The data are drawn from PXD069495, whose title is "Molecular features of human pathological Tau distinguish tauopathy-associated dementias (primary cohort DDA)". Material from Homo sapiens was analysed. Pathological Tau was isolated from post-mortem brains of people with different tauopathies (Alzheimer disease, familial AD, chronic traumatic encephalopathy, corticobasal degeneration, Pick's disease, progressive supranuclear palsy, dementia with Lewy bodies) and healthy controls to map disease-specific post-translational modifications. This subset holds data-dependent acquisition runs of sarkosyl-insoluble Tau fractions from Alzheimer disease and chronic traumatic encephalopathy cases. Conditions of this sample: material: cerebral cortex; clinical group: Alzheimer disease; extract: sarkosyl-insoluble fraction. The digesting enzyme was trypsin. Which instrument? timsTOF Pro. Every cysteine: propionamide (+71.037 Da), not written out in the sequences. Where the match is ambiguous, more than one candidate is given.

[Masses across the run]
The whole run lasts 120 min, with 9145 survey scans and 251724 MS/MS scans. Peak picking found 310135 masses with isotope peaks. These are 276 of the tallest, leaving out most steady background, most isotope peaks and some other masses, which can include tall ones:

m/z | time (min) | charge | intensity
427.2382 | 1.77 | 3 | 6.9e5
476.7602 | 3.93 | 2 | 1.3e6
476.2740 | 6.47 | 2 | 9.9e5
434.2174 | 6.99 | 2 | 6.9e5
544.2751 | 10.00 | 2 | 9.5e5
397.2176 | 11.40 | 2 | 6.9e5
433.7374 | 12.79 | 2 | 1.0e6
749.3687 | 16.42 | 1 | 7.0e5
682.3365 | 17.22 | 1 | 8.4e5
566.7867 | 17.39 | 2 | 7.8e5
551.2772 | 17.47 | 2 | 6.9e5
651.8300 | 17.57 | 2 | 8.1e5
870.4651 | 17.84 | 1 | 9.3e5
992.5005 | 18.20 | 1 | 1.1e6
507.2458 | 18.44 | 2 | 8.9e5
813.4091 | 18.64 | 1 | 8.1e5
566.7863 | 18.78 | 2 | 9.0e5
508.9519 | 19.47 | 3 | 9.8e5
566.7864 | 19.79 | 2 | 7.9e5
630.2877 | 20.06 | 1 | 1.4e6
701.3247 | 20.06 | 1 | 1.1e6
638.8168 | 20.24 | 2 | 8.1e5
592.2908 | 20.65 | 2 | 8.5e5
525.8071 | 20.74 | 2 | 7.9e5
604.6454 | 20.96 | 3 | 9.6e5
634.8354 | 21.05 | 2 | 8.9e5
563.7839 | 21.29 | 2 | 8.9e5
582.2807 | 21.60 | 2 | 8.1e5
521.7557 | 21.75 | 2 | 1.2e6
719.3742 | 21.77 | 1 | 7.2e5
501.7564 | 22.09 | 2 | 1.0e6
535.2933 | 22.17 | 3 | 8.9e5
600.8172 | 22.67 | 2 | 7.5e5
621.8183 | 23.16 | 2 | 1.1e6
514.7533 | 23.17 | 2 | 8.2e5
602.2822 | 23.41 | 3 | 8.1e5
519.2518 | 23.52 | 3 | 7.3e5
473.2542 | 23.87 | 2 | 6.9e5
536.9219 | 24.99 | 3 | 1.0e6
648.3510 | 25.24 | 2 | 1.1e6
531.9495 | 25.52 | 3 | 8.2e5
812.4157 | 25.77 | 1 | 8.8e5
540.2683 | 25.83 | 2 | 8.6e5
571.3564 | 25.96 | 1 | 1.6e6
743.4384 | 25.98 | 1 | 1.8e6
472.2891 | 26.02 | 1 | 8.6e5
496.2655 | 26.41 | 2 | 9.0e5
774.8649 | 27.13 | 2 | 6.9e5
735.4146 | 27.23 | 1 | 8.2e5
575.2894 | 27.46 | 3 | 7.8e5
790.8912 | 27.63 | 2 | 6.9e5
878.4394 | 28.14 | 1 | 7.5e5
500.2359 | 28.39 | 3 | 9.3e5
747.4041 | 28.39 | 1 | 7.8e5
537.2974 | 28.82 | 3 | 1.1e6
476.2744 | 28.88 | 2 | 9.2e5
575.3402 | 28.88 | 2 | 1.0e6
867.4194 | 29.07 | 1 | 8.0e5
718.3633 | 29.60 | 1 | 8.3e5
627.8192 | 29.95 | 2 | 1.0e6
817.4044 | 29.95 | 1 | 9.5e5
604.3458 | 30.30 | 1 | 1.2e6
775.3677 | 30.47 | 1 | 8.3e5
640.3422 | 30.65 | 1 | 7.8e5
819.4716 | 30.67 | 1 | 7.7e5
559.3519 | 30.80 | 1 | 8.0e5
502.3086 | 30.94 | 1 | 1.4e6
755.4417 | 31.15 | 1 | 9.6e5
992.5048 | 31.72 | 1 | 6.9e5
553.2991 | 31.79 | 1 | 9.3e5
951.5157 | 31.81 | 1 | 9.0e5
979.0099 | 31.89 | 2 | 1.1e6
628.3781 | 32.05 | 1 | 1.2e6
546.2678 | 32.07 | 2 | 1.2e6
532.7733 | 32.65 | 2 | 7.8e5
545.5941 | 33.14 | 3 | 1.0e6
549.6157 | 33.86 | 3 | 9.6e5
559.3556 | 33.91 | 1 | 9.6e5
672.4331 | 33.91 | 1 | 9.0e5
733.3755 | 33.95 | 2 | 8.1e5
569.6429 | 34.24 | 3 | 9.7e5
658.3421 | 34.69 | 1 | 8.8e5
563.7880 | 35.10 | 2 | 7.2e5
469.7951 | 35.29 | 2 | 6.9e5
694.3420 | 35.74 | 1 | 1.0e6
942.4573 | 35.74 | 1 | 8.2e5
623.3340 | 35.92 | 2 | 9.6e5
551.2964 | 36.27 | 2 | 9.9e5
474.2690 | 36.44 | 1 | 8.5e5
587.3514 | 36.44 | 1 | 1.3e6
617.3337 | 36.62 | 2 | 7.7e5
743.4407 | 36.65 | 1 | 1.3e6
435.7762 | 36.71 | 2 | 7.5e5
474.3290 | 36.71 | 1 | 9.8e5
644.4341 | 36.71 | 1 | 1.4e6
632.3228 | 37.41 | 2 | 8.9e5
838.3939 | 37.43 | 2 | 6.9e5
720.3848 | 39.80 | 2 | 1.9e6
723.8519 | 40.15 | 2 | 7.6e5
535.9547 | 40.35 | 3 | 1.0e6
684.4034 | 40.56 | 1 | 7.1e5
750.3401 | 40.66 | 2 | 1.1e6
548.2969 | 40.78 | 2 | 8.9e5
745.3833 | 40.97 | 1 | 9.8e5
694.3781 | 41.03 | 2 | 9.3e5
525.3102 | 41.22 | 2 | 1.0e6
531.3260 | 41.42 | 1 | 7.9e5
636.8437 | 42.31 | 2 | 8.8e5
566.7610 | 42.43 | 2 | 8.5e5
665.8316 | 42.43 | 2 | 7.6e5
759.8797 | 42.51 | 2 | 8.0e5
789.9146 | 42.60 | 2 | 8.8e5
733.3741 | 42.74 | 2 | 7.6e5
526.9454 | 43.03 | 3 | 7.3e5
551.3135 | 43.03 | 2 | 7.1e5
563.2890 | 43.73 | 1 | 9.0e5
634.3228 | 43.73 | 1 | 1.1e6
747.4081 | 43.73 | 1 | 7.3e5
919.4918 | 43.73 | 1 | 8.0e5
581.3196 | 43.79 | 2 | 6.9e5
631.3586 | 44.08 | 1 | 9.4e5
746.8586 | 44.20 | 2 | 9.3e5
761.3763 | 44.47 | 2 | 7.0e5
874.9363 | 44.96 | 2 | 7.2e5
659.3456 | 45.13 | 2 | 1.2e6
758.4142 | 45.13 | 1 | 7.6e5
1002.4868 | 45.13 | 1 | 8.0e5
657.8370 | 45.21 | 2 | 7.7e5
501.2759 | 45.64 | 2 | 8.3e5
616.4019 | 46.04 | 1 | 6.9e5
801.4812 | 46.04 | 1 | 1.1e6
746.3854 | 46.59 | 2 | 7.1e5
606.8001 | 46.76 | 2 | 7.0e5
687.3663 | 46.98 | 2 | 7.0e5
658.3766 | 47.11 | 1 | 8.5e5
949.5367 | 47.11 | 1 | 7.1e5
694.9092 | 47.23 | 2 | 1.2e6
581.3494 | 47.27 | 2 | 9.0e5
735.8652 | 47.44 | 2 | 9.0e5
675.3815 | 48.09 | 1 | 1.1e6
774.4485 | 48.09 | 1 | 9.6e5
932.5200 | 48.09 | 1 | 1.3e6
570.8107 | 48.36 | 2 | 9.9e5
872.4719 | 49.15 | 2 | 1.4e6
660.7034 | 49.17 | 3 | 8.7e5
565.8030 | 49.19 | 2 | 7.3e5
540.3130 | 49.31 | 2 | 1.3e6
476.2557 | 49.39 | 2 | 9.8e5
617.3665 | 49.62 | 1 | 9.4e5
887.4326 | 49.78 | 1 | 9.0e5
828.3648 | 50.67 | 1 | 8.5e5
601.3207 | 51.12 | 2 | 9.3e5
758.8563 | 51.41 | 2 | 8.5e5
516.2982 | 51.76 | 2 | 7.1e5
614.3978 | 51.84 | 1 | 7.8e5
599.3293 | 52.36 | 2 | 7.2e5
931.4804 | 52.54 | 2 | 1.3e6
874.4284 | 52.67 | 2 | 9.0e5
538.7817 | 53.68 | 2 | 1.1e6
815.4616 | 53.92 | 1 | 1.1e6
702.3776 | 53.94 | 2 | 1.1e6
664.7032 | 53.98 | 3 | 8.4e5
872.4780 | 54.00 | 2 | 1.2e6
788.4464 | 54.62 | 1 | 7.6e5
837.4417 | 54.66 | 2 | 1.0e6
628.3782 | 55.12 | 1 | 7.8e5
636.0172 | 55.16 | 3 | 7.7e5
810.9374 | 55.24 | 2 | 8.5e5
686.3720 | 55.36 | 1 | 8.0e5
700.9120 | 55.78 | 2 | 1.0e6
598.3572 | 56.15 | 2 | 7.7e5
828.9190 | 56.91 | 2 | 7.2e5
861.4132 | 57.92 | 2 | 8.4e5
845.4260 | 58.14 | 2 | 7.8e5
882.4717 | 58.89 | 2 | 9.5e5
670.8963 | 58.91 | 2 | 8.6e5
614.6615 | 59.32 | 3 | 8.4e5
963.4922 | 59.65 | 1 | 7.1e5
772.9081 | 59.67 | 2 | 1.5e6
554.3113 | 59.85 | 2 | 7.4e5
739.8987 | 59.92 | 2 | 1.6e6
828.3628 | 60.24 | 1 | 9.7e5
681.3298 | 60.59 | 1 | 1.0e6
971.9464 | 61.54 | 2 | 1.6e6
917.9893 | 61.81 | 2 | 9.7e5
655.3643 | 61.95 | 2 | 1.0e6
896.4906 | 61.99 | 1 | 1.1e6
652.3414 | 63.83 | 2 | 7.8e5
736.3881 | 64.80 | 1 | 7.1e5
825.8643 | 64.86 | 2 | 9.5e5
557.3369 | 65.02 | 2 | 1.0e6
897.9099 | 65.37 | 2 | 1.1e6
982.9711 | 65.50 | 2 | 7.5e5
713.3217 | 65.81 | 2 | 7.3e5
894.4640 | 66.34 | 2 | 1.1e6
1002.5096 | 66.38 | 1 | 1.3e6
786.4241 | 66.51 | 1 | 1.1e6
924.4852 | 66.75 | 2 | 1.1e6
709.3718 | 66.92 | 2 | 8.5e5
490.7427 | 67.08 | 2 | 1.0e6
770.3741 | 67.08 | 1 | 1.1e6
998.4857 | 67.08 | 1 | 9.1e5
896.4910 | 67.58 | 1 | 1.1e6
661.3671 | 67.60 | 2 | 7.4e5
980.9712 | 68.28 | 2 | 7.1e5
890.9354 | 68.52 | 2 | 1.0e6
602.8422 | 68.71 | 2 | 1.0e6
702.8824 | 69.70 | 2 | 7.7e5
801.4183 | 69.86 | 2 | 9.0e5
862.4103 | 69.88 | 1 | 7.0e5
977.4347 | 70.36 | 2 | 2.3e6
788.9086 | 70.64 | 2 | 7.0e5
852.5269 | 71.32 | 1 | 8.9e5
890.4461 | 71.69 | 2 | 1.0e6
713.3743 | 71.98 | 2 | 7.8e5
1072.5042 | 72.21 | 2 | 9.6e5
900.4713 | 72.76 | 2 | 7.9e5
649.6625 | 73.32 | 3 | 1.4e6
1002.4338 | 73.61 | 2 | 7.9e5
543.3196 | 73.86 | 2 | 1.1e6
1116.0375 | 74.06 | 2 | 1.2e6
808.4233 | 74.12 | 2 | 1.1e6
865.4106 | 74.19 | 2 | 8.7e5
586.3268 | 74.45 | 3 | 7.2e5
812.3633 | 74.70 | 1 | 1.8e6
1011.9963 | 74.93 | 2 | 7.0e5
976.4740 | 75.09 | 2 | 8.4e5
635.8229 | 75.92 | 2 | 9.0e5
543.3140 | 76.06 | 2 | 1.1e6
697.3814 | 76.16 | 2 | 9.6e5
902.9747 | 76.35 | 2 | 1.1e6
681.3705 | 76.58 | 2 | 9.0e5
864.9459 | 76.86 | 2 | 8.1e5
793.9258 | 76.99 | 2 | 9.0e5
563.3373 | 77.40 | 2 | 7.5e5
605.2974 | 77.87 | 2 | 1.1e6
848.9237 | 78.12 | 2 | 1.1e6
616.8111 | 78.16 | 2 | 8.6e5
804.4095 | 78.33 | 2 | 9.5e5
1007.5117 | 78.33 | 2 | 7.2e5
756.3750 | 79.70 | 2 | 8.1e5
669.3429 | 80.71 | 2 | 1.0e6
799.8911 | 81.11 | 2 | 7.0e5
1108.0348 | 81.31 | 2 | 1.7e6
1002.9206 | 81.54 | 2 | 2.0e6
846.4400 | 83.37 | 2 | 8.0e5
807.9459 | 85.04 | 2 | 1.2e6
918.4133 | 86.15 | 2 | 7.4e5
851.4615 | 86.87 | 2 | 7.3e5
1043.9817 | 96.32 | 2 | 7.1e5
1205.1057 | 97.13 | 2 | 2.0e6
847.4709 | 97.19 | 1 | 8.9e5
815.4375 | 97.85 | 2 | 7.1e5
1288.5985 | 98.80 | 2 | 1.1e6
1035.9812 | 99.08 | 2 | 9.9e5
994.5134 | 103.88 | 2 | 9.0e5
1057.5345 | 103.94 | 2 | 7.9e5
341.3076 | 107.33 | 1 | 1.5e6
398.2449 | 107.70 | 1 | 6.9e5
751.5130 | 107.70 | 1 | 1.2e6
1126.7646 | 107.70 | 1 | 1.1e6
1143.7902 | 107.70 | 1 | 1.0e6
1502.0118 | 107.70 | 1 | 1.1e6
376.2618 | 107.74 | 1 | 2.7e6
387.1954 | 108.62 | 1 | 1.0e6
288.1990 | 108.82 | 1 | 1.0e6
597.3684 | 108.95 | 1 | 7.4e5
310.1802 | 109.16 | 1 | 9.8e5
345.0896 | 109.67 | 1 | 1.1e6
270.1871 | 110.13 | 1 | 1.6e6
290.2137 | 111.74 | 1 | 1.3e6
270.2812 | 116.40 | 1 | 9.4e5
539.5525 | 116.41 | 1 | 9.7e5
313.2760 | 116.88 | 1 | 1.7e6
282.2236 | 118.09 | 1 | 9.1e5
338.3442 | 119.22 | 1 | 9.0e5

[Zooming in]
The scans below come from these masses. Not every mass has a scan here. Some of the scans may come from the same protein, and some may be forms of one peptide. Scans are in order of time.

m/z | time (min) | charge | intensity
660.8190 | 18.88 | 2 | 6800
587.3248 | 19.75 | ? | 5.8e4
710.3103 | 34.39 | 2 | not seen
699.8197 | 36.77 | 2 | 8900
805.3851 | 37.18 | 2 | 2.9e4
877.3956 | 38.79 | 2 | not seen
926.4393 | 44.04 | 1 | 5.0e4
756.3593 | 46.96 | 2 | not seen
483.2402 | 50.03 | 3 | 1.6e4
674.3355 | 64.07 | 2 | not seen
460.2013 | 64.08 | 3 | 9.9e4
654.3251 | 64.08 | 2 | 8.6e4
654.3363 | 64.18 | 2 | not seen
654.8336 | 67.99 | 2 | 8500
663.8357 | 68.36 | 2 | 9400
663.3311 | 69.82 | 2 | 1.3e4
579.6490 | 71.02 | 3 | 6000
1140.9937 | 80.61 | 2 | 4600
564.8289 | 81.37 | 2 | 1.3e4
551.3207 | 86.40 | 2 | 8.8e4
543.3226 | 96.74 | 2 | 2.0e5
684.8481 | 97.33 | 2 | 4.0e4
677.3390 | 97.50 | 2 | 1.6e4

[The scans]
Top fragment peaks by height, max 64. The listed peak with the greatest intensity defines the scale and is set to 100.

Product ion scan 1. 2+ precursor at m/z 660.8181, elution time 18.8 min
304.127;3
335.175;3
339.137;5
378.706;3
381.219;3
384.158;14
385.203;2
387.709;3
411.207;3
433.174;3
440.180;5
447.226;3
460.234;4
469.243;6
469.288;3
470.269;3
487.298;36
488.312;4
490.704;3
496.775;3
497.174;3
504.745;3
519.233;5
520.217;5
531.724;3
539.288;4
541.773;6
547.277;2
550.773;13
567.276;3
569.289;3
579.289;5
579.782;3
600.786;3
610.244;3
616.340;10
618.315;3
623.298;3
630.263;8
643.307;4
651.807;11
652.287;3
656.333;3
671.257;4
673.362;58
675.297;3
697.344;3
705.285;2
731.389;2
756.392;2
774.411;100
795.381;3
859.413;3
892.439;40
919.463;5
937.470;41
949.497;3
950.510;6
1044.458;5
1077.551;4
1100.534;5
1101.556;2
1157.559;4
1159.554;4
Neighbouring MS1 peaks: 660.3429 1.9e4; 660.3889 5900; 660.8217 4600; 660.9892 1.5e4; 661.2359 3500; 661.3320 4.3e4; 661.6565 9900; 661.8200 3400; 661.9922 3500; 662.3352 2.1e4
Fragment ions: 378.706 [y7-H2O++], 384.158 [b3], 387.709 [y7++], 460.234 [y8-H2O++], 469.243 [y8++], 469.288 [y4-H2O], 470.269 [y4-NH3], 487.298 [y4], 541.773 [y9-H2O++], 550.773 [y9++], 579.289 [y10++], 616.340 [y5], 630.263 [b5-H2O], 651.807 [precursor-H2O++], 656.333 [y6-NH3], 673.362 [y6], 705.285 [b6], 756.392 [y7-H2O], 774.411 [y7], 919.463 [y8-H2O], 937.470 [y8], 1100.534 [y9], 1157.559 [y10]
Rank 1: YGYYTGEPSKR
ID confidence: near certain
Protein: Glutathione S-transferase 3, mitochondrial (MGST3, O14880)

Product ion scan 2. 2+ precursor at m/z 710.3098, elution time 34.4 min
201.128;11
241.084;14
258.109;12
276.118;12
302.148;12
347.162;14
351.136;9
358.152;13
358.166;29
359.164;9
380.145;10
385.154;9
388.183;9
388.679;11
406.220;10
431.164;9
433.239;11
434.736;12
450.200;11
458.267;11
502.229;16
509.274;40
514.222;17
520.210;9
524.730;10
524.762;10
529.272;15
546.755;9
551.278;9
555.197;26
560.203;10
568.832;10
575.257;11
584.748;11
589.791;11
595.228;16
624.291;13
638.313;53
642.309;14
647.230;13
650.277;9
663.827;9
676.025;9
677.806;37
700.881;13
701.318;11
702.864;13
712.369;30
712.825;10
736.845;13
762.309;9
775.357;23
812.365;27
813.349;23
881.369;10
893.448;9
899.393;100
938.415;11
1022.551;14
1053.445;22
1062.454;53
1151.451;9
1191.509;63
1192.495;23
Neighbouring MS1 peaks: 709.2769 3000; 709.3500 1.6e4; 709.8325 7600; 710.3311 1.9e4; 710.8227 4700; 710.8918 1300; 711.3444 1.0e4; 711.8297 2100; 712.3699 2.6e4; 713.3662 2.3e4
Fragment ions: 358.166 [b3], 380.145 [int(EYS)], 450.200 [y8++], 509.274 [y5], 638.313 [y6], 812.365 [y7], 881.369 [y8-H2O], 899.393 [y8], 1062.454 [y9], 1191.509 [y10]
Rank 1: VEEYSCEFGSAK
ID confidence: near certain
Protein: Isoform B of Solute carrier family 25 member 3 (SLC25A3, Q00325-2)

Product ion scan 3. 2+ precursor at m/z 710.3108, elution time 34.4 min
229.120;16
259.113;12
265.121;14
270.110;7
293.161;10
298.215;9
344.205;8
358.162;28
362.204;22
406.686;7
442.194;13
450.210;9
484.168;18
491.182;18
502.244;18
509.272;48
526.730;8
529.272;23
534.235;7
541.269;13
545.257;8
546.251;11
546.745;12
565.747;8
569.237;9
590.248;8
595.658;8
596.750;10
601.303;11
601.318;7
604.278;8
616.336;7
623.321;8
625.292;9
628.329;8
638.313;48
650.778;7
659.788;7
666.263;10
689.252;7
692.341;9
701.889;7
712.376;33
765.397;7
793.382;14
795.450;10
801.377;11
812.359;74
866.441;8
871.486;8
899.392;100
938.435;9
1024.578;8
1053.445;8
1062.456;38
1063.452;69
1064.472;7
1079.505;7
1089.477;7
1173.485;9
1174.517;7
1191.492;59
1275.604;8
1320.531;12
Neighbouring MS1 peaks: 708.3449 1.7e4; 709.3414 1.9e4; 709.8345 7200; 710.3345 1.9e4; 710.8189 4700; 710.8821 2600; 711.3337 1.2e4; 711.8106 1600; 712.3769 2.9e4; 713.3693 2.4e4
The same precursor as scan 2 and at about the same time. Shared peaks include that scan's b3, y5, y6, y7, y8, y9 and y10.
Fragment ions: 229.120 [b2], 358.162 [b3], 362.204 [y4], 406.686 [y7++], 509.272 [y5], 590.248 [b5-H2O], 638.313 [y6], 812.359 [y7], 899.392 [y8], 1062.456 [y9], 1173.485 [y10-H2O], 1191.492 [y10], 1320.531 [y11]
Rank 1: VEEYSCEFGSAK
ID confidence: near certain
Protein: Isoform B of Solute carrier family 25 member 3 (SLC25A3, Q00325-2)

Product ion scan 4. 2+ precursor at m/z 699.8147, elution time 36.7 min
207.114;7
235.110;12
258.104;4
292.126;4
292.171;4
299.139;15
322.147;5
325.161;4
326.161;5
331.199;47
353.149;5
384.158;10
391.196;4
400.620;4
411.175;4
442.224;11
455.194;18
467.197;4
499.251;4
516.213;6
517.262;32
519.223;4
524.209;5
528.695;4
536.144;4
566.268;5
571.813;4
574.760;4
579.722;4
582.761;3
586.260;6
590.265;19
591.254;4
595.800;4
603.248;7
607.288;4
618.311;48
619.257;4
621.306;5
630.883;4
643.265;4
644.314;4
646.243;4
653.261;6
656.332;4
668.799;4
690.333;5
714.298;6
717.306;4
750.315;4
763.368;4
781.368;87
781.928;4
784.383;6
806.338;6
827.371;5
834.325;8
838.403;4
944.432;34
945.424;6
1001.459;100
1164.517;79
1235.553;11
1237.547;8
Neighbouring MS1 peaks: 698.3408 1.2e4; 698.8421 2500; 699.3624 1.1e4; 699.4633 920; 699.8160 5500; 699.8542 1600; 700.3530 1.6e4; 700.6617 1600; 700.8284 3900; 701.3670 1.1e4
Fragment ions: 207.114 [a2], 235.110 [b2], 331.199 [y3], 384.158 [int(YGY)], 391.196 [y7++], 442.224 [y4-H2O], 455.194 [b4], 499.251 [y5-H2O], 517.262 [y5], 582.761 [y10++], 618.311 [y6], 763.368 [y7-H2O], 781.368 [y7], 944.432 [y8], 1001.459 [y9], 1164.517 [y10], 1235.553 [y11]
Rank 1: YAYGYYTGEPSK
ID confidence: near certain
Protein: Glutathione S-transferase 3, mitochondrial (MGST3, O14880)

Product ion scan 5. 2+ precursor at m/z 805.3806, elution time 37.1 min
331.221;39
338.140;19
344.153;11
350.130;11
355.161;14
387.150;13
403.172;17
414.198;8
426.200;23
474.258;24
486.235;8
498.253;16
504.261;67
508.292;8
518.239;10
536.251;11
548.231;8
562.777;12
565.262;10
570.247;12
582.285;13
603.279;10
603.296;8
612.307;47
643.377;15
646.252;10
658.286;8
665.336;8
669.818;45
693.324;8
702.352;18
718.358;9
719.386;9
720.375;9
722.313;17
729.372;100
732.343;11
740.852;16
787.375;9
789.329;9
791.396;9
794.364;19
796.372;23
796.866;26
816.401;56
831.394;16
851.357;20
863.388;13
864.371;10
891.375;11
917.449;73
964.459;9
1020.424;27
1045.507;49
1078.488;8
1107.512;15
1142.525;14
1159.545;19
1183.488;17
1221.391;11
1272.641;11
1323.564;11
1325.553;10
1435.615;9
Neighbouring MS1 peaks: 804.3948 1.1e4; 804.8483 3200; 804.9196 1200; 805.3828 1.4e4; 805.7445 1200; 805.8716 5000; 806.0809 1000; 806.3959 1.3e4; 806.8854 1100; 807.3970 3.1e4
Fragment ions: 338.140 [b3], 414.198 [int(QTSP)], 504.261 [y4], 548.231 [b5-NH3], 565.262 [b5], 693.324 [b6], 718.358 [y12++], 729.372 [y6], 794.364 [b7], 796.372 [precursor-H2O++], 796.866 [precursor-NH3++], 816.401 [y7], 863.388 [b8-H2O], 864.371 [b8-NH3], 917.449 [y8], 1045.507 [y9], 1142.525 [y10-NH3], 1159.545 [y10], 1272.641 [y11]
Rank 1: SSYLNQTSPQPTMR
ID confidence: near certain
Protein: Serine/threonine-protein kinase PAK 5 (PAK5, Q9P286)

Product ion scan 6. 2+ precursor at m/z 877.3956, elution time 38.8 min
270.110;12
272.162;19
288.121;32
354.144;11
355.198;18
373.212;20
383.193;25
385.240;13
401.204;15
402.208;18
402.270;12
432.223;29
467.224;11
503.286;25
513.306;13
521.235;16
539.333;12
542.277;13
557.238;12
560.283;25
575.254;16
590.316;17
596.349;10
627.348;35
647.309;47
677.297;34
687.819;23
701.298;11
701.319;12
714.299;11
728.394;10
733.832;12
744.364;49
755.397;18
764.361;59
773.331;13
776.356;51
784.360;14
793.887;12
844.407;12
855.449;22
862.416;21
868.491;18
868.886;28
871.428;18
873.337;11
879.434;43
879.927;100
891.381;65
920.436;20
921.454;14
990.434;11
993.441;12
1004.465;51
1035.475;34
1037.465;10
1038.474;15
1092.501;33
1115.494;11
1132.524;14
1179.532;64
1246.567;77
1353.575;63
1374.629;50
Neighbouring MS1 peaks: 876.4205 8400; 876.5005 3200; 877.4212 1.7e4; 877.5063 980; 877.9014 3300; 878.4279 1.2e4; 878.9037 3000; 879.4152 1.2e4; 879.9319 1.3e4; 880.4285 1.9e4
Fragment ions: 270.110 [b3-H2O], 272.162 [int(GTI)], 288.121 [b3], 373.212 [a4], 383.193 [b4-H2O], 401.204 [b4], 503.286 [y4], 557.238 [b5-H2O], 575.254 [b5], 590.316 [y5], 677.297 [y12++], 701.298 [b7-H2O], 733.832 [y13++], 764.361 [y6], 784.360 [y14++], 868.886 [precursor-NH3++], 873.337 [b9-H2O], 920.436 [y8], 990.434 [b10], 1035.475 [y9], 1092.501 [y10], 1179.532 [y11], 1353.575 [y12]
Rank 1: EGTICSGN[Deamidated]GVCSNELK
ID confidence: very likely
Protein: Disintegrin and metalloproteinase domain-containing protein 22 (ADAM22, Q9P0K1)

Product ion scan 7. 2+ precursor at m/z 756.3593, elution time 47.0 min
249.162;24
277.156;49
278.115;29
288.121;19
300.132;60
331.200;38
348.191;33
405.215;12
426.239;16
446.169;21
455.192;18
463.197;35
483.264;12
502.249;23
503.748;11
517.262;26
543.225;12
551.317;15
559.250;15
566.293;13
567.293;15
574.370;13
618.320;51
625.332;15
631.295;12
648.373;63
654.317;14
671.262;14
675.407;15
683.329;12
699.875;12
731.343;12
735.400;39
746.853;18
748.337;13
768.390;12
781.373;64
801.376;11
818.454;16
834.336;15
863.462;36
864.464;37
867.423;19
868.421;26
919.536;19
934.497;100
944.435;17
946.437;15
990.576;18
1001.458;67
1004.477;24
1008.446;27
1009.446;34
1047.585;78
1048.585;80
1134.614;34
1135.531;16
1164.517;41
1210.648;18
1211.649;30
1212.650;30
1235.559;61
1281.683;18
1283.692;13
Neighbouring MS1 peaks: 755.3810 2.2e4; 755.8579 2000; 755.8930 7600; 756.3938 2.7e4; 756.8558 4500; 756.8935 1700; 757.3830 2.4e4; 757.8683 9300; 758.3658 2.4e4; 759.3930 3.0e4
Compared with scan 4, the neutral mass is about 113.09 Da heavier. Shared peaks include scan 4's y3, y5, y7, y8, y9, y10 and y11. Moved by the same mass: scan 4's b2 to 348.191 (b3 here).
Fragment ions: 249.162 [a2], 277.156 [b2], 288.121 [int(TGE)], 331.200 [y3], 348.191 [b3], 455.192 [int(YAYG)], 517.262 [y5], 731.343 [b6], 781.373 [y7], 944.435 [y8], 1001.458 [y9], 1164.517 [y10], 1235.559 [y11]
Rank 1: LYAYGYYTGEPSK
ID confidence: near certain
Protein: Glutathione S-transferase 3, mitochondrial (MGST3, O14880)

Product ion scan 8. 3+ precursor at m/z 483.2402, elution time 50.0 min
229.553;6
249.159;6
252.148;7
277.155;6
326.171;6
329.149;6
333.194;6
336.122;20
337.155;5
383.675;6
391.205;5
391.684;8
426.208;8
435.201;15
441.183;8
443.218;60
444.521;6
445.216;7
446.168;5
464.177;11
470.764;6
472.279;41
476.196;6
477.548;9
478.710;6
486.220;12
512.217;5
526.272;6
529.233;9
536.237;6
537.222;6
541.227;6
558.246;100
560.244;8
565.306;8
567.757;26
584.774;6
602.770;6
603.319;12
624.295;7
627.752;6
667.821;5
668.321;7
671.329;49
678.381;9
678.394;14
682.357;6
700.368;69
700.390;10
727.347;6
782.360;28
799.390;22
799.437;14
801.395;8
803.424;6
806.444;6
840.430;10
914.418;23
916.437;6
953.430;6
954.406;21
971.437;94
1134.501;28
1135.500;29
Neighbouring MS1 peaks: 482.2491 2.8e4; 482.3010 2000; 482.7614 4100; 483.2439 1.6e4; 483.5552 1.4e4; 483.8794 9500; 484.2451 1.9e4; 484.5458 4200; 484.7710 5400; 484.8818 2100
Fragment ions: 249.159 [int(LY-CO)], 277.155 [int(LY)], 336.122 [int(YGD)], 391.684 [y6-NH3++], 443.218 [y3], 464.177 [int(YGDQ)], 486.220 [y8++], 541.227 [y4-NH3], 558.246 [y4], 567.757 [y9++], 624.295 [y10++], 671.329 [y5], 782.360 [y6-NH3], 799.390 [y6], 914.418 [y7], 953.430 [y8-H2O], 954.406 [y8-NH3], 971.437 [y8], 1134.501 [y9], 1135.500 [y9 M+1]
Rank 1: LSLYGDQIDMHR
ID confidence: near certain
Protein: Isochorismatase domain-containing protein 1 (ISOC1, Q96CN7)

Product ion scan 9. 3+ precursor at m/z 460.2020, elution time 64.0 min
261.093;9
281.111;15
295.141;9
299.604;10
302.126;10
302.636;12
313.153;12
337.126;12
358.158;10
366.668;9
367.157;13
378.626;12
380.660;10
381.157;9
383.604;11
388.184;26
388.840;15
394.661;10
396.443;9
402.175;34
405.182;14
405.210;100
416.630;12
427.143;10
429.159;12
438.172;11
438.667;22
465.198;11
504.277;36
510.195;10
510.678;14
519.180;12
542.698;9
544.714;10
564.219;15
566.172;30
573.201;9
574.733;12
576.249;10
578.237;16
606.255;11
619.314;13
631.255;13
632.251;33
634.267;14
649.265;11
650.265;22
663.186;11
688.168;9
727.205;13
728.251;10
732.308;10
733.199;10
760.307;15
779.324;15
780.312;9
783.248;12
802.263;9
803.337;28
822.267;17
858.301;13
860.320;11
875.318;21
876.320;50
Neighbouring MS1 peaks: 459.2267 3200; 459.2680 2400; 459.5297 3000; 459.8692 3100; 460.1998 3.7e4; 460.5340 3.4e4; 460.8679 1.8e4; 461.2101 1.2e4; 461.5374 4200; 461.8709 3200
Fragment ions: 388.184 [y4-NH3], 405.210 [y4], 504.277 [y5], 510.195 [y9++], 619.314 [y6], 783.248 [y7-H2O], 875.318 [b7]
Rank 1: LVFFAEDVGSNK + an iron(III) ion in place of three protons (+52.911 Da) (site open)
ID confidence: toss-up
Protein: Amyloid-beta precursor protein (APP, P05067), if the peptide is right

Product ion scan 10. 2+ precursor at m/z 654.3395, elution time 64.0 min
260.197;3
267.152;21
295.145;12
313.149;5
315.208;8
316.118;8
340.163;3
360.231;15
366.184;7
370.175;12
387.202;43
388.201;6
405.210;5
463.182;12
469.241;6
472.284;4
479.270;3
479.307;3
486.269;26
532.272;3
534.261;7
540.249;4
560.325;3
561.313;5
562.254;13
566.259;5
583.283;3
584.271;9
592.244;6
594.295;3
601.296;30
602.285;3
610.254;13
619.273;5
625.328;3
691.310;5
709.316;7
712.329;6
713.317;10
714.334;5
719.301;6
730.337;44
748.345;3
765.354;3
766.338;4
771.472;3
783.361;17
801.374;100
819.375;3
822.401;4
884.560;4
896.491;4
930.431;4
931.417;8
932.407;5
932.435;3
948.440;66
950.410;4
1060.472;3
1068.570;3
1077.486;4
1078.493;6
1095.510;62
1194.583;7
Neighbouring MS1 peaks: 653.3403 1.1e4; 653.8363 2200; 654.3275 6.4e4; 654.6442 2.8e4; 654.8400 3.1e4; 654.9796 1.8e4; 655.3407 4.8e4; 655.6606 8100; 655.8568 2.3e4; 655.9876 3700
Fragment ions: none
Rank 1: unassigned

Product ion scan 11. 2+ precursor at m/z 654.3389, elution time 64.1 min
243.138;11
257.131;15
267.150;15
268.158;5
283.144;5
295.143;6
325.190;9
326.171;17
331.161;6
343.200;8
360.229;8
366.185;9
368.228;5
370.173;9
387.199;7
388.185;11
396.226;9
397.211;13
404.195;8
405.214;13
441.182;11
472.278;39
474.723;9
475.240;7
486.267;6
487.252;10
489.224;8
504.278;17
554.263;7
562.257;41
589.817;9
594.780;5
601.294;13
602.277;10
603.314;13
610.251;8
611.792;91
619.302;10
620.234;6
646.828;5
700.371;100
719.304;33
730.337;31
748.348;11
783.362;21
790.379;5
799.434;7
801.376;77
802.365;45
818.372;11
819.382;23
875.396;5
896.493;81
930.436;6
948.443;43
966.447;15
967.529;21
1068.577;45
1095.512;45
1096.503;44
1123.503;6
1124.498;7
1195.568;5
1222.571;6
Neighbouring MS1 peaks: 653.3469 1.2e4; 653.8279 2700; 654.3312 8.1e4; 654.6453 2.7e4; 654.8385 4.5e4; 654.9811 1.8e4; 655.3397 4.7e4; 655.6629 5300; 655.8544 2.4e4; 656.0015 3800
Fragment ions: none
Rank 1: no reliable match

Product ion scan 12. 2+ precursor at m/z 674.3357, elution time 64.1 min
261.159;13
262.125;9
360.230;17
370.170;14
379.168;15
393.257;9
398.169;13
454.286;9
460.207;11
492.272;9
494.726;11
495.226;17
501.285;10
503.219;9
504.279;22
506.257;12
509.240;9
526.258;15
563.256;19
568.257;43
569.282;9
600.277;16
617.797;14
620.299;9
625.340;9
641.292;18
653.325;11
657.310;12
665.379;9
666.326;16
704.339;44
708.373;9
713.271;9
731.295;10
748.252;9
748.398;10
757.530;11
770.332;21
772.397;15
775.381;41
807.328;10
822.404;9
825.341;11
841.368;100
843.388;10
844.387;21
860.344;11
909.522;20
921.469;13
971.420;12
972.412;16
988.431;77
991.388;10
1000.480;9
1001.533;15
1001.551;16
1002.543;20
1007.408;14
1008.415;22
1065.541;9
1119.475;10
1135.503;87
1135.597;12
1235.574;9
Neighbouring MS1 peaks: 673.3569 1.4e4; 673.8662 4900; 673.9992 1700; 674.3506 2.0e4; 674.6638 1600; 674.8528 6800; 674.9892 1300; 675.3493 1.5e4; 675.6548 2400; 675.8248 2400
Fragment ions: 261.159 [y2], 360.230 [b3], 494.726 [y9++], 495.226 [int(FFAE)], 504.279 [y5], 568.257 [y10++], 617.797 [y11++], 641.292 [y6], 770.332 [y7], 841.368 [y8], 844.387 [b7], 971.420 [y9-NH3], 988.431 [y9], 1000.480 [b9], 1135.503 [y10]
Rank 1: LVFFAEDVGSNK and a sodium ion in place of a proton (+21.982 Da), position not fixed by the fragments
ID confidence: very likely
Protein: Amyloid-beta precursor protein (APP, P05067)

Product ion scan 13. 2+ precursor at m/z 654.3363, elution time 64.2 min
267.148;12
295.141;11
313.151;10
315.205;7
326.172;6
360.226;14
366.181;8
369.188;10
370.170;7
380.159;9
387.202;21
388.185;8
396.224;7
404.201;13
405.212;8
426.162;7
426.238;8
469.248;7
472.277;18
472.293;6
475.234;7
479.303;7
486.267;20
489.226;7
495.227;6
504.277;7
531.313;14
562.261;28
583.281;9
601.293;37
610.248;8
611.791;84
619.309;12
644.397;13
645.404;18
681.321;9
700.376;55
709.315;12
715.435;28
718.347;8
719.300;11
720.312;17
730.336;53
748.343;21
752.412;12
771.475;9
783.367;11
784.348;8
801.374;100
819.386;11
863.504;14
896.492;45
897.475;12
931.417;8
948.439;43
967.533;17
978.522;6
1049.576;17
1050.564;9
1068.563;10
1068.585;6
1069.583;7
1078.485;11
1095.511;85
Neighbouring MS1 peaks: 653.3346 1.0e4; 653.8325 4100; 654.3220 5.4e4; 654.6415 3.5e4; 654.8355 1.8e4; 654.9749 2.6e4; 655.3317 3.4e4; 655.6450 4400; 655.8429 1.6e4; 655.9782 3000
Fragment ions: none
Rank 1: no peptide assigned

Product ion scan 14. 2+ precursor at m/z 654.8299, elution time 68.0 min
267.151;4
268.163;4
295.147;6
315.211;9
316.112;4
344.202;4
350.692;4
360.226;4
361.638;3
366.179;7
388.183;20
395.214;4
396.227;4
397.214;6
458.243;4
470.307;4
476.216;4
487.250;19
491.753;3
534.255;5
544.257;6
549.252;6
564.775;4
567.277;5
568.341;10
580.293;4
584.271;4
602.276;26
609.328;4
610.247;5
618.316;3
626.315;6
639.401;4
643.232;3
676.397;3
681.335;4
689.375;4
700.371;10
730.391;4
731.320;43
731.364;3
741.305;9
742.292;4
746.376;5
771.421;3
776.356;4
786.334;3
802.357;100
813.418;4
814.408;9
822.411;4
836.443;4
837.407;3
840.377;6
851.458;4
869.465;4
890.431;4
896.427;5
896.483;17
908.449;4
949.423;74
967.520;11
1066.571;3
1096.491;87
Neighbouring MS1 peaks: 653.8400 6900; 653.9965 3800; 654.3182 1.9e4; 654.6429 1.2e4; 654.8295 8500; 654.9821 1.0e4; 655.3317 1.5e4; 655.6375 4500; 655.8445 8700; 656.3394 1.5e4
Compared with scan 12, this peptide measures about 39.01 Da lighter. The peaks in common include that scan's b3. Moved by the same mass: scan 12's y6 to 602.276, y7 to 731.320, y8 to 802.357, y9 to 949.423, y10 to 1096.491.
Fragment ions: 316.112 [int(AED)], 360.226 [b3], 366.179 [int(FFA)], 388.183 [y4], 487.250 [y5], 584.271 [y6-H2O], 602.276 [y6], 731.320 [y7], 802.357 [y8], 949.423 [y9], 1096.491 [y10]
Rank 1: LVFFAEDVGSN[Ammonia-loss]K
ID confidence: likely
Protein: Amyloid-beta precursor protein (APP, P05067), if the peptide is right

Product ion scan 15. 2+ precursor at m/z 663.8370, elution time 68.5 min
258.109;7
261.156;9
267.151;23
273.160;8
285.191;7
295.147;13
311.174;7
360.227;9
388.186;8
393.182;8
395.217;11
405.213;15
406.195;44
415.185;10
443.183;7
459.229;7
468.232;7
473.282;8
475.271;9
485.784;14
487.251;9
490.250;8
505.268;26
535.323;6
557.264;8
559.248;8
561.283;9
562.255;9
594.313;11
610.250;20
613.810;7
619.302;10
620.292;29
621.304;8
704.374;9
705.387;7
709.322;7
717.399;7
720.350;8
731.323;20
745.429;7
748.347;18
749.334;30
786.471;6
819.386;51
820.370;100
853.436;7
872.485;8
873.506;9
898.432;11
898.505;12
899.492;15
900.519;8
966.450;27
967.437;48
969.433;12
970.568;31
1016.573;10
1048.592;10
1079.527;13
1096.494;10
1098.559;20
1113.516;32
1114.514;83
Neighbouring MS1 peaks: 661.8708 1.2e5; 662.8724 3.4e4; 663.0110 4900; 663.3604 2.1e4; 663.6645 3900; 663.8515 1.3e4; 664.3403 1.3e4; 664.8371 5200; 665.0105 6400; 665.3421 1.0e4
Compared with scan 12, the neutral mass is about 21.00 Da lighter. The peaks in common include that scan's b3. Moved by the same mass: scan 12's y6 to 620.292, y7 to 749.334, y8 to 820.370, y9 to 967.437, y10 to 1114.514.
Fragment ions: 267.151 [int(FF-CO)], 295.147 [int(FF)], 360.227 [b3], 388.186 [y4-H2O], 406.195 [y4], 415.185 [int(AEDV)], 487.251 [y5-H2O], 505.268 [y5], 620.292 [y6], 731.323 [y7-H2O], 749.334 [y7], 820.370 [y8], 967.437 [y9], 1096.494 [y10-H2O], 1114.514 [y10]
Rank 1: LVFFAEDVGSN[Deamidated]K
ID confidence: likely
Protein: Amyloid-beta precursor protein (APP, P05067), if the peptide is right

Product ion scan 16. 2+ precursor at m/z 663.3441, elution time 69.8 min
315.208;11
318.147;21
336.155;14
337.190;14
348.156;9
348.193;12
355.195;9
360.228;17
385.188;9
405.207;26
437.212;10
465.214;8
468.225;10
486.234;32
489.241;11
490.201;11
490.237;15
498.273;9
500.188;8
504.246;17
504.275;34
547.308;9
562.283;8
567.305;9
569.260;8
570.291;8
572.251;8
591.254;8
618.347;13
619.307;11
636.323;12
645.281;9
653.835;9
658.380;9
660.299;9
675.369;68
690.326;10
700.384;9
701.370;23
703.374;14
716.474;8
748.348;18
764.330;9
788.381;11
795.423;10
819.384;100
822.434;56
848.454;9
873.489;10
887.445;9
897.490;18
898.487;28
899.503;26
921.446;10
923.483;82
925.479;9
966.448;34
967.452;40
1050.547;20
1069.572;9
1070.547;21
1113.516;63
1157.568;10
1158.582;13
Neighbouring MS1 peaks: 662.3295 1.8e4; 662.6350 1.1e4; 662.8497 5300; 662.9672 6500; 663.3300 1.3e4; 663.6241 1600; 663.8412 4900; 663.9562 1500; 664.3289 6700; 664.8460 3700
Compared with scan 12, this peptide measures about 21.98 Da lighter. The peaks in common include that scan's b3 and y5. Moved by the same mass: that scan's y6 to 619.307, y7 to 748.348, y8 to 819.384, y9 to 966.448, y10 to 1113.516.
Fragment ions: 348.156 [int(FAE)], 348.193 [y3], 360.228 [b3], 405.207 [y4], 504.275 [y5], 619.307 [y6], 748.348 [y7], 819.384 [y8], 966.448 [y9], 967.452 [y9 M+1], 1113.516 [y10]
Rank 1: LVFFAEDVGSNK
ID confidence: near certain
Protein: Amyloid-beta precursor protein (APP, P05067)

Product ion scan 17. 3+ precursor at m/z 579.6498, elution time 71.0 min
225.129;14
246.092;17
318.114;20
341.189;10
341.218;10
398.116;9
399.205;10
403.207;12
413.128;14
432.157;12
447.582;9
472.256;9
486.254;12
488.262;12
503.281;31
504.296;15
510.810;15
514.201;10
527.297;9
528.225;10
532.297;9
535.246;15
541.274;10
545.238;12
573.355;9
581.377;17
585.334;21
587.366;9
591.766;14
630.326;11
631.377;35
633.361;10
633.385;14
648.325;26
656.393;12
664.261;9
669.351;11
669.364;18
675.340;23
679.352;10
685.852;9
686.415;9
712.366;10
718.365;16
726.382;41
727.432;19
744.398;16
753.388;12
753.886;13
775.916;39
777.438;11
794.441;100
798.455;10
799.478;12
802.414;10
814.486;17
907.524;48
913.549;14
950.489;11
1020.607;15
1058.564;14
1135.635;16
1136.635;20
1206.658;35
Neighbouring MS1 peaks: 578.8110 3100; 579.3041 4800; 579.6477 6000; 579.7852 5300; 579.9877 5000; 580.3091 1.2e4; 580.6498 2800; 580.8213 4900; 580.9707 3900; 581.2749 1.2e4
Fragment ions: 318.114 [int(MAD)], 432.157 [int(NMAD)], 486.254 [y4-NH3], 503.281 [y4], 510.810 [y8++], 631.377 [y5], 669.364 [y11++], 675.340 [b12++], 726.382 [y12++], 775.916 [y13++], 794.441 [y6], 907.524 [y7], 1020.607 [y8], 1135.635 [y9], 1136.635 [y9 M+1]
Rank 1: SVVNMADLIYKDQLK
ID confidence: near certain
Protein: Disintegrin and metalloproteinase domain-containing protein 22 (ADAM22, Q9P0K1)

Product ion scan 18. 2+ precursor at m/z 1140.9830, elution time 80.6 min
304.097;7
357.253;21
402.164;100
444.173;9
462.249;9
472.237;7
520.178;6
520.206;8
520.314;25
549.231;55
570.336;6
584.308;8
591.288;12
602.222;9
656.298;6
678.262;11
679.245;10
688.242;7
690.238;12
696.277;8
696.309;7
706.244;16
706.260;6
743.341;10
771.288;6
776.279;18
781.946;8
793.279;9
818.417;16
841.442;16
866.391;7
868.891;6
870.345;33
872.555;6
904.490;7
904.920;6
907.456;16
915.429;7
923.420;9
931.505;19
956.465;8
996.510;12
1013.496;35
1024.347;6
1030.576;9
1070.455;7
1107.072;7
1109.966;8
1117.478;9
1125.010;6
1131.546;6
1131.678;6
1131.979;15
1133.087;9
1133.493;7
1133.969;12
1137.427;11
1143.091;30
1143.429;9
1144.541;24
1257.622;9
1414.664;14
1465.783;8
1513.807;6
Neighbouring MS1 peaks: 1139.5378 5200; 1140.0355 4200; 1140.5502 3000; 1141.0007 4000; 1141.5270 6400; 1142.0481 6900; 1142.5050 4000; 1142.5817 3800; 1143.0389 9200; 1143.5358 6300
Fragment ions: 304.097 [b2], 357.253 [y3], 520.178 [b4], 520.314 [y4], 688.242 [b5-H2O], 706.244 [b5], 793.279 [b6], 841.442 [y7], 923.420 [y16-NH3++], 956.465 [y8], 1013.496 [y9], 1024.347 [b8], 1131.979 [precursor-H2O++], 1137.427 [b9], 1144.541 [y10], 1257.622 [y11], 1414.664 [y12-NH3]
Rank 1: CEDTWSGCIMGDTGYYLPK
ID confidence: near certain
Protein: Disintegrin and metalloproteinase domain-containing protein 22 (ADAM22, Q9P0K1)

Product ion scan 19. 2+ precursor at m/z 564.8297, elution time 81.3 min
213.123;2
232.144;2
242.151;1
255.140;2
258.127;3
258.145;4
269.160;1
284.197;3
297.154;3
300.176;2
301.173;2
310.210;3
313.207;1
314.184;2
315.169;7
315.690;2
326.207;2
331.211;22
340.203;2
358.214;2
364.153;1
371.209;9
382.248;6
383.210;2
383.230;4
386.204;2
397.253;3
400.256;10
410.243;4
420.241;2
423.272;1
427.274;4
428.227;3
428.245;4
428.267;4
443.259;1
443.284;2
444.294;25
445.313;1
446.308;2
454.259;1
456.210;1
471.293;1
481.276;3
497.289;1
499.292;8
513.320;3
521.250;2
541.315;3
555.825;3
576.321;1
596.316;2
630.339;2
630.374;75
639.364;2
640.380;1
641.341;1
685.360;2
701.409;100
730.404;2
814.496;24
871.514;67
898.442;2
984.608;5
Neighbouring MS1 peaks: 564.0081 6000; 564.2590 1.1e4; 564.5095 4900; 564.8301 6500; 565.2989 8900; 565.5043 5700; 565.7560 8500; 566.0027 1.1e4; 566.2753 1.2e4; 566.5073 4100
Fragment ions: 232.144 [y2], 242.151 [int(GLA)], 258.127 [int(AW)], 258.145 [b3], 284.197 [int(LGL)], 297.154 [b4-H2O], 314.184 [y3-NH3], 315.169 [b4], 315.690 [y5++], 331.211 [y3], 371.209 [int(LAW)], 400.256 [a5], 410.243 [b5-H2O], 427.274 [y4-NH3], 428.227 [int(GLAW)], 428.245 [b5], 444.294 [y4], 471.293 [a6], 481.276 [b6-H2O], 499.292 [b6], 555.825 [precursor-H2O++], 630.374 [y5], 685.360 [b7], 701.409 [y6], 814.496 [y7], 871.514 [y8], 984.608 [y9]
Rank 1: SGLGLAWIVGR
ID confidence: near certain
Protein: Glutathione S-transferase 3, mitochondrial (MGST3, O14880)

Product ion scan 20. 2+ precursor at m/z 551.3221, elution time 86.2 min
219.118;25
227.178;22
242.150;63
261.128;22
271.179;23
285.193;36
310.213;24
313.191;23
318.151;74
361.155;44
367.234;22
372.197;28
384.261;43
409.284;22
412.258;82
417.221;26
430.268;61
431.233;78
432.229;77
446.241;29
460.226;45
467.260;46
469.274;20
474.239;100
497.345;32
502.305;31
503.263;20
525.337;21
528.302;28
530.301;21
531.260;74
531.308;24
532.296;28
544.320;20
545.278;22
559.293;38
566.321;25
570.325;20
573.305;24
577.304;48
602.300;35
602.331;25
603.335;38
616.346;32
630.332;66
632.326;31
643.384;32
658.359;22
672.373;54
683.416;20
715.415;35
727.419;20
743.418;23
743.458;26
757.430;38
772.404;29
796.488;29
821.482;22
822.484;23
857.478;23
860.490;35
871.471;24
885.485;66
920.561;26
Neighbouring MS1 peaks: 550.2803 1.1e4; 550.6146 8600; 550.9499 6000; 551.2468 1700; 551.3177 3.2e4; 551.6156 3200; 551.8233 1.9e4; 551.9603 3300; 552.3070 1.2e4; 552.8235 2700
Fragment ions: 242.150 [b3], 384.261 [a5], 412.258 [b5], 430.268 [y5], 497.345 [a6], 525.337 [b6], 577.304 [y6], 672.373 [b7], 796.488 [y9-CH4SO], 821.482 [b10-CH4SO], 822.484 [b10-CH4SO M+1], 860.490 [y9], 885.485 [b10], 920.561 [b11-CH4SO]
Rank 1: GAIIGLM[Oxidation]VGGVV
ID confidence: likely
Protein: Amyloid-beta precursor protein (APP, P05067), if the peptide is right

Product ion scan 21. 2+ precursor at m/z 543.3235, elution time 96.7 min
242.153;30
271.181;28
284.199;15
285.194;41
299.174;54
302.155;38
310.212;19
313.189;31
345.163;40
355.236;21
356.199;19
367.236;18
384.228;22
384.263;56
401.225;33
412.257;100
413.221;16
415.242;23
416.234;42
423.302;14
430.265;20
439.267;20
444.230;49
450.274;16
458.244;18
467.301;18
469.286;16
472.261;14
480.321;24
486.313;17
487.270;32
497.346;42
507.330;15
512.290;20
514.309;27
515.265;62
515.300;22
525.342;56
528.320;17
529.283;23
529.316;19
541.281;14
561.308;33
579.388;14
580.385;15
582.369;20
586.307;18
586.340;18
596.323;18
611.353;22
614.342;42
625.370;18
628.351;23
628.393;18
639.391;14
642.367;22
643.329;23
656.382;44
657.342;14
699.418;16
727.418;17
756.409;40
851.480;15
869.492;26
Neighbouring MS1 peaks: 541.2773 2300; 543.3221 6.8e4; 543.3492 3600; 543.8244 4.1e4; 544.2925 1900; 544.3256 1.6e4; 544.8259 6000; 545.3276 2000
Fragment ions: 242.153 [b3], 284.199 [int(IIG)], 302.155 [int(GLM)], 313.189 [y4-H2O], 345.163 [int(MVGG)], 355.236 [b4], 384.263 [a5], 401.225 [int(GLMV)], 412.257 [b5], 415.242 [int(IGLM)], 430.265 [y5], 497.346 [a6], 507.330 [b6-H2O], 525.342 [b6], 561.308 [y6], 656.382 [b7], 851.480 [b10-H2O], 869.492 [b10]
Rank 1: GAIIGLMVGGVV
ID confidence: near certain
Protein: Amyloid-beta precursor protein (APP, P05067)

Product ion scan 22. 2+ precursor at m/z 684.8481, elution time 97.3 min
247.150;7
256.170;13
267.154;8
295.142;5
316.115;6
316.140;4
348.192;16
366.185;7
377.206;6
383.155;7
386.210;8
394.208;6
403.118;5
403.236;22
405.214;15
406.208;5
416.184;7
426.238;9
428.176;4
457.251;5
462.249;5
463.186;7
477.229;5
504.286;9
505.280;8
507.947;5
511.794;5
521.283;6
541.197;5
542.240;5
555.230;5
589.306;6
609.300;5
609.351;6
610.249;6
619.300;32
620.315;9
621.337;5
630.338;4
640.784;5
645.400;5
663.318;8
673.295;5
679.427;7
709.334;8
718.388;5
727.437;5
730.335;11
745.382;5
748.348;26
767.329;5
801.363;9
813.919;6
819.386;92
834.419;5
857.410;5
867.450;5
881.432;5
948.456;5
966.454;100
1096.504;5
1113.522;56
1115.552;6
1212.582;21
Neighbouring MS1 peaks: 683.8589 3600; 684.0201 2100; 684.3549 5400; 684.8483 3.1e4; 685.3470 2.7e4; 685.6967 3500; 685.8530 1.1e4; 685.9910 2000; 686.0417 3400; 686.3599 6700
Relative to scan 16, this peptide measures about 43.01 Da heavier. Recurring here: that scan's y3, y4, y5, y6, y7, y8, y9 and y10. Moved by the same mass: scan 16's b3 to 403.236.
Fragment ions: 256.170 [b2], 295.142 [int(FF)], 316.115 [int(AED)], 348.192 [y3], 403.236 [b3], 405.214 [y4], 463.186 [int(FAED)], 504.286 [y5], 619.300 [y6], 621.337 [b5], 730.335 [y7-H2O], 748.348 [y7], 801.363 [y8-H2O], 819.386 [y8], 948.456 [y9-H2O], 966.454 [y9], 1096.504 [y10-NH3], 1113.522 [y10], 1212.582 [y11]
Rank 1: [Carbamyl]-LVFFAEDVGSNK
ID confidence: very likely
Protein: Amyloid-beta precursor protein (APP, P05067)

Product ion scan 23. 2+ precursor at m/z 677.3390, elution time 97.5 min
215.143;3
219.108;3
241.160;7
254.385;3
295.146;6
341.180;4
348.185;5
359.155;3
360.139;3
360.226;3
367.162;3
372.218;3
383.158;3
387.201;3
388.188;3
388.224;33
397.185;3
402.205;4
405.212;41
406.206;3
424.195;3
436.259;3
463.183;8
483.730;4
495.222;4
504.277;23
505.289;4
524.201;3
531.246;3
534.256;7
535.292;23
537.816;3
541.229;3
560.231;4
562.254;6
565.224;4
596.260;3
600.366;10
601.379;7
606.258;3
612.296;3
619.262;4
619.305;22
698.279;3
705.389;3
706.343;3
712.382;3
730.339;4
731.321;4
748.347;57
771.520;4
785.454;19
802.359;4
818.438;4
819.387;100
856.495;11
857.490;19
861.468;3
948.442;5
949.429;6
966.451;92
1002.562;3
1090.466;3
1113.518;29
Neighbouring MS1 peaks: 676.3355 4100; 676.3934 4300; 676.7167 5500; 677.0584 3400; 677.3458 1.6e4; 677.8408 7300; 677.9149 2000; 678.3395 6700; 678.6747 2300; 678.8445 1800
Against scan 16, this peptide measures about 27.99 Da heavier. Shared peaks include that scan's y3, y4, y5, y6, y7, y8, y9 and y10. Moved by the same mass: that scan's b3 to 388.224.
Fragment ions: 295.146 [int(FF)], 348.185 [y3], 359.155 [int(DVGS)], 360.226 [a3], 387.201 [y4-H2O], 388.188 [y4-NH3], 388.224 [b3], 405.212 [y4], 463.183 [int(FAED)], 483.730 [y9++], 495.222 [int(FFAE)], 504.277 [y5], 535.292 [b4], 619.305 [y6], 730.339 [y7-H2O], 731.321 [y7-NH3], 748.347 [y7], 802.359 [y8-NH3], 819.387 [y8], 948.442 [y9-H2O], 949.429 [y9-NH3], 966.451 [y9], 1113.518 [y10]
Rank 1: [Formyl]-LVFFAEDVGSNK
ID confidence: very likely
Protein: Amyloid-beta precursor protein (APP, P05067)

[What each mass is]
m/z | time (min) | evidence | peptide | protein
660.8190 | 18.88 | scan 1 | YGYYTGEPSKR | MGST3
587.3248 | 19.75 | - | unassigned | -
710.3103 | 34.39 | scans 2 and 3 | VEEYSCEFGSAK | SLC25A3
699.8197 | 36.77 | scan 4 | YAYGYYTGEPSK | MGST3
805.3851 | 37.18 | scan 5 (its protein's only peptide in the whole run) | SSYLNQTSPQPTMR | PAK5 (rests on one peptide)
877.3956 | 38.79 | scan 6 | EGTICSGN[Deamidated]GVCSNELK | ADAM22
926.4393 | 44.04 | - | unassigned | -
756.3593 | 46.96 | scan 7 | LYAYGYYTGEPSK | MGST3
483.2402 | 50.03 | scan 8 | LSLYGDQIDMHR | ISOC1
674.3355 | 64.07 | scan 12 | LVFFAEDVGSNK and a sodium ion in place of a proton (+21.982 Da), position not fixed by the fragments | APP
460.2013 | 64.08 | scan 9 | LVFFAEDVGSNK + an iron(III) ion in place of three protons (+52.911 Da) (site open) (only a guess) | APP, if the peptide is right
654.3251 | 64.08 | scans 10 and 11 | unassigned | -
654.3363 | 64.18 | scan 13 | unassigned | -
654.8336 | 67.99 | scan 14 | LVFFAEDVGSN[Ammonia-loss]K (uncertain) | APP, if the peptide is right
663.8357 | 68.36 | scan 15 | LVFFAEDVGSN[Deamidated]K (uncertain) | APP, if the peptide is right
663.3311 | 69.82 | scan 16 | LVFFAEDVGSNK | APP
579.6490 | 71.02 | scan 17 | SVVNMADLIYKDQLK | ADAM22
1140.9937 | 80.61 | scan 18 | CEDTWSGCIMGDTGYYLPK | ADAM22
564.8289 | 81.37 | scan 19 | SGLGLAWIVGR | MGST3
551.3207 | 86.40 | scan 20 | GAIIGLM[Oxidation]VGGVV (uncertain) | APP, if the peptide is right
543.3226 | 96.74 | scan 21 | GAIIGLMVGGVV | APP
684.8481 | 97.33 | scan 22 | [Carbamyl]-LVFFAEDVGSNK | APP
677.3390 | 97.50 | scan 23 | [Formyl]-LVFFAEDVGSNK | APP

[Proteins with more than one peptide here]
- Scans 1, 4, 7 and 19: 4 peptides of Glutathione S-transferase 3, mitochondrial (MGST3, O14880). These scans cover residues 87-97 and 99-112 of its 152 residues.
- Scans 6, 17 and 18: 3 peptides of Disintegrin and metalloproteinase domain-containing protein 22 (ADAM22, Q9P0K1). These scans cover residues 268-282, 394-412 and 684-699 of its 906 residues.
- Scans 12, 16, 21, 22 and 23: 2 peptides of Amyloid-beta precursor protein (APP, P05067). These scans cover residues 688-711 of its 770 residues. Scans 9, 14, 15 and 20 may belong here too.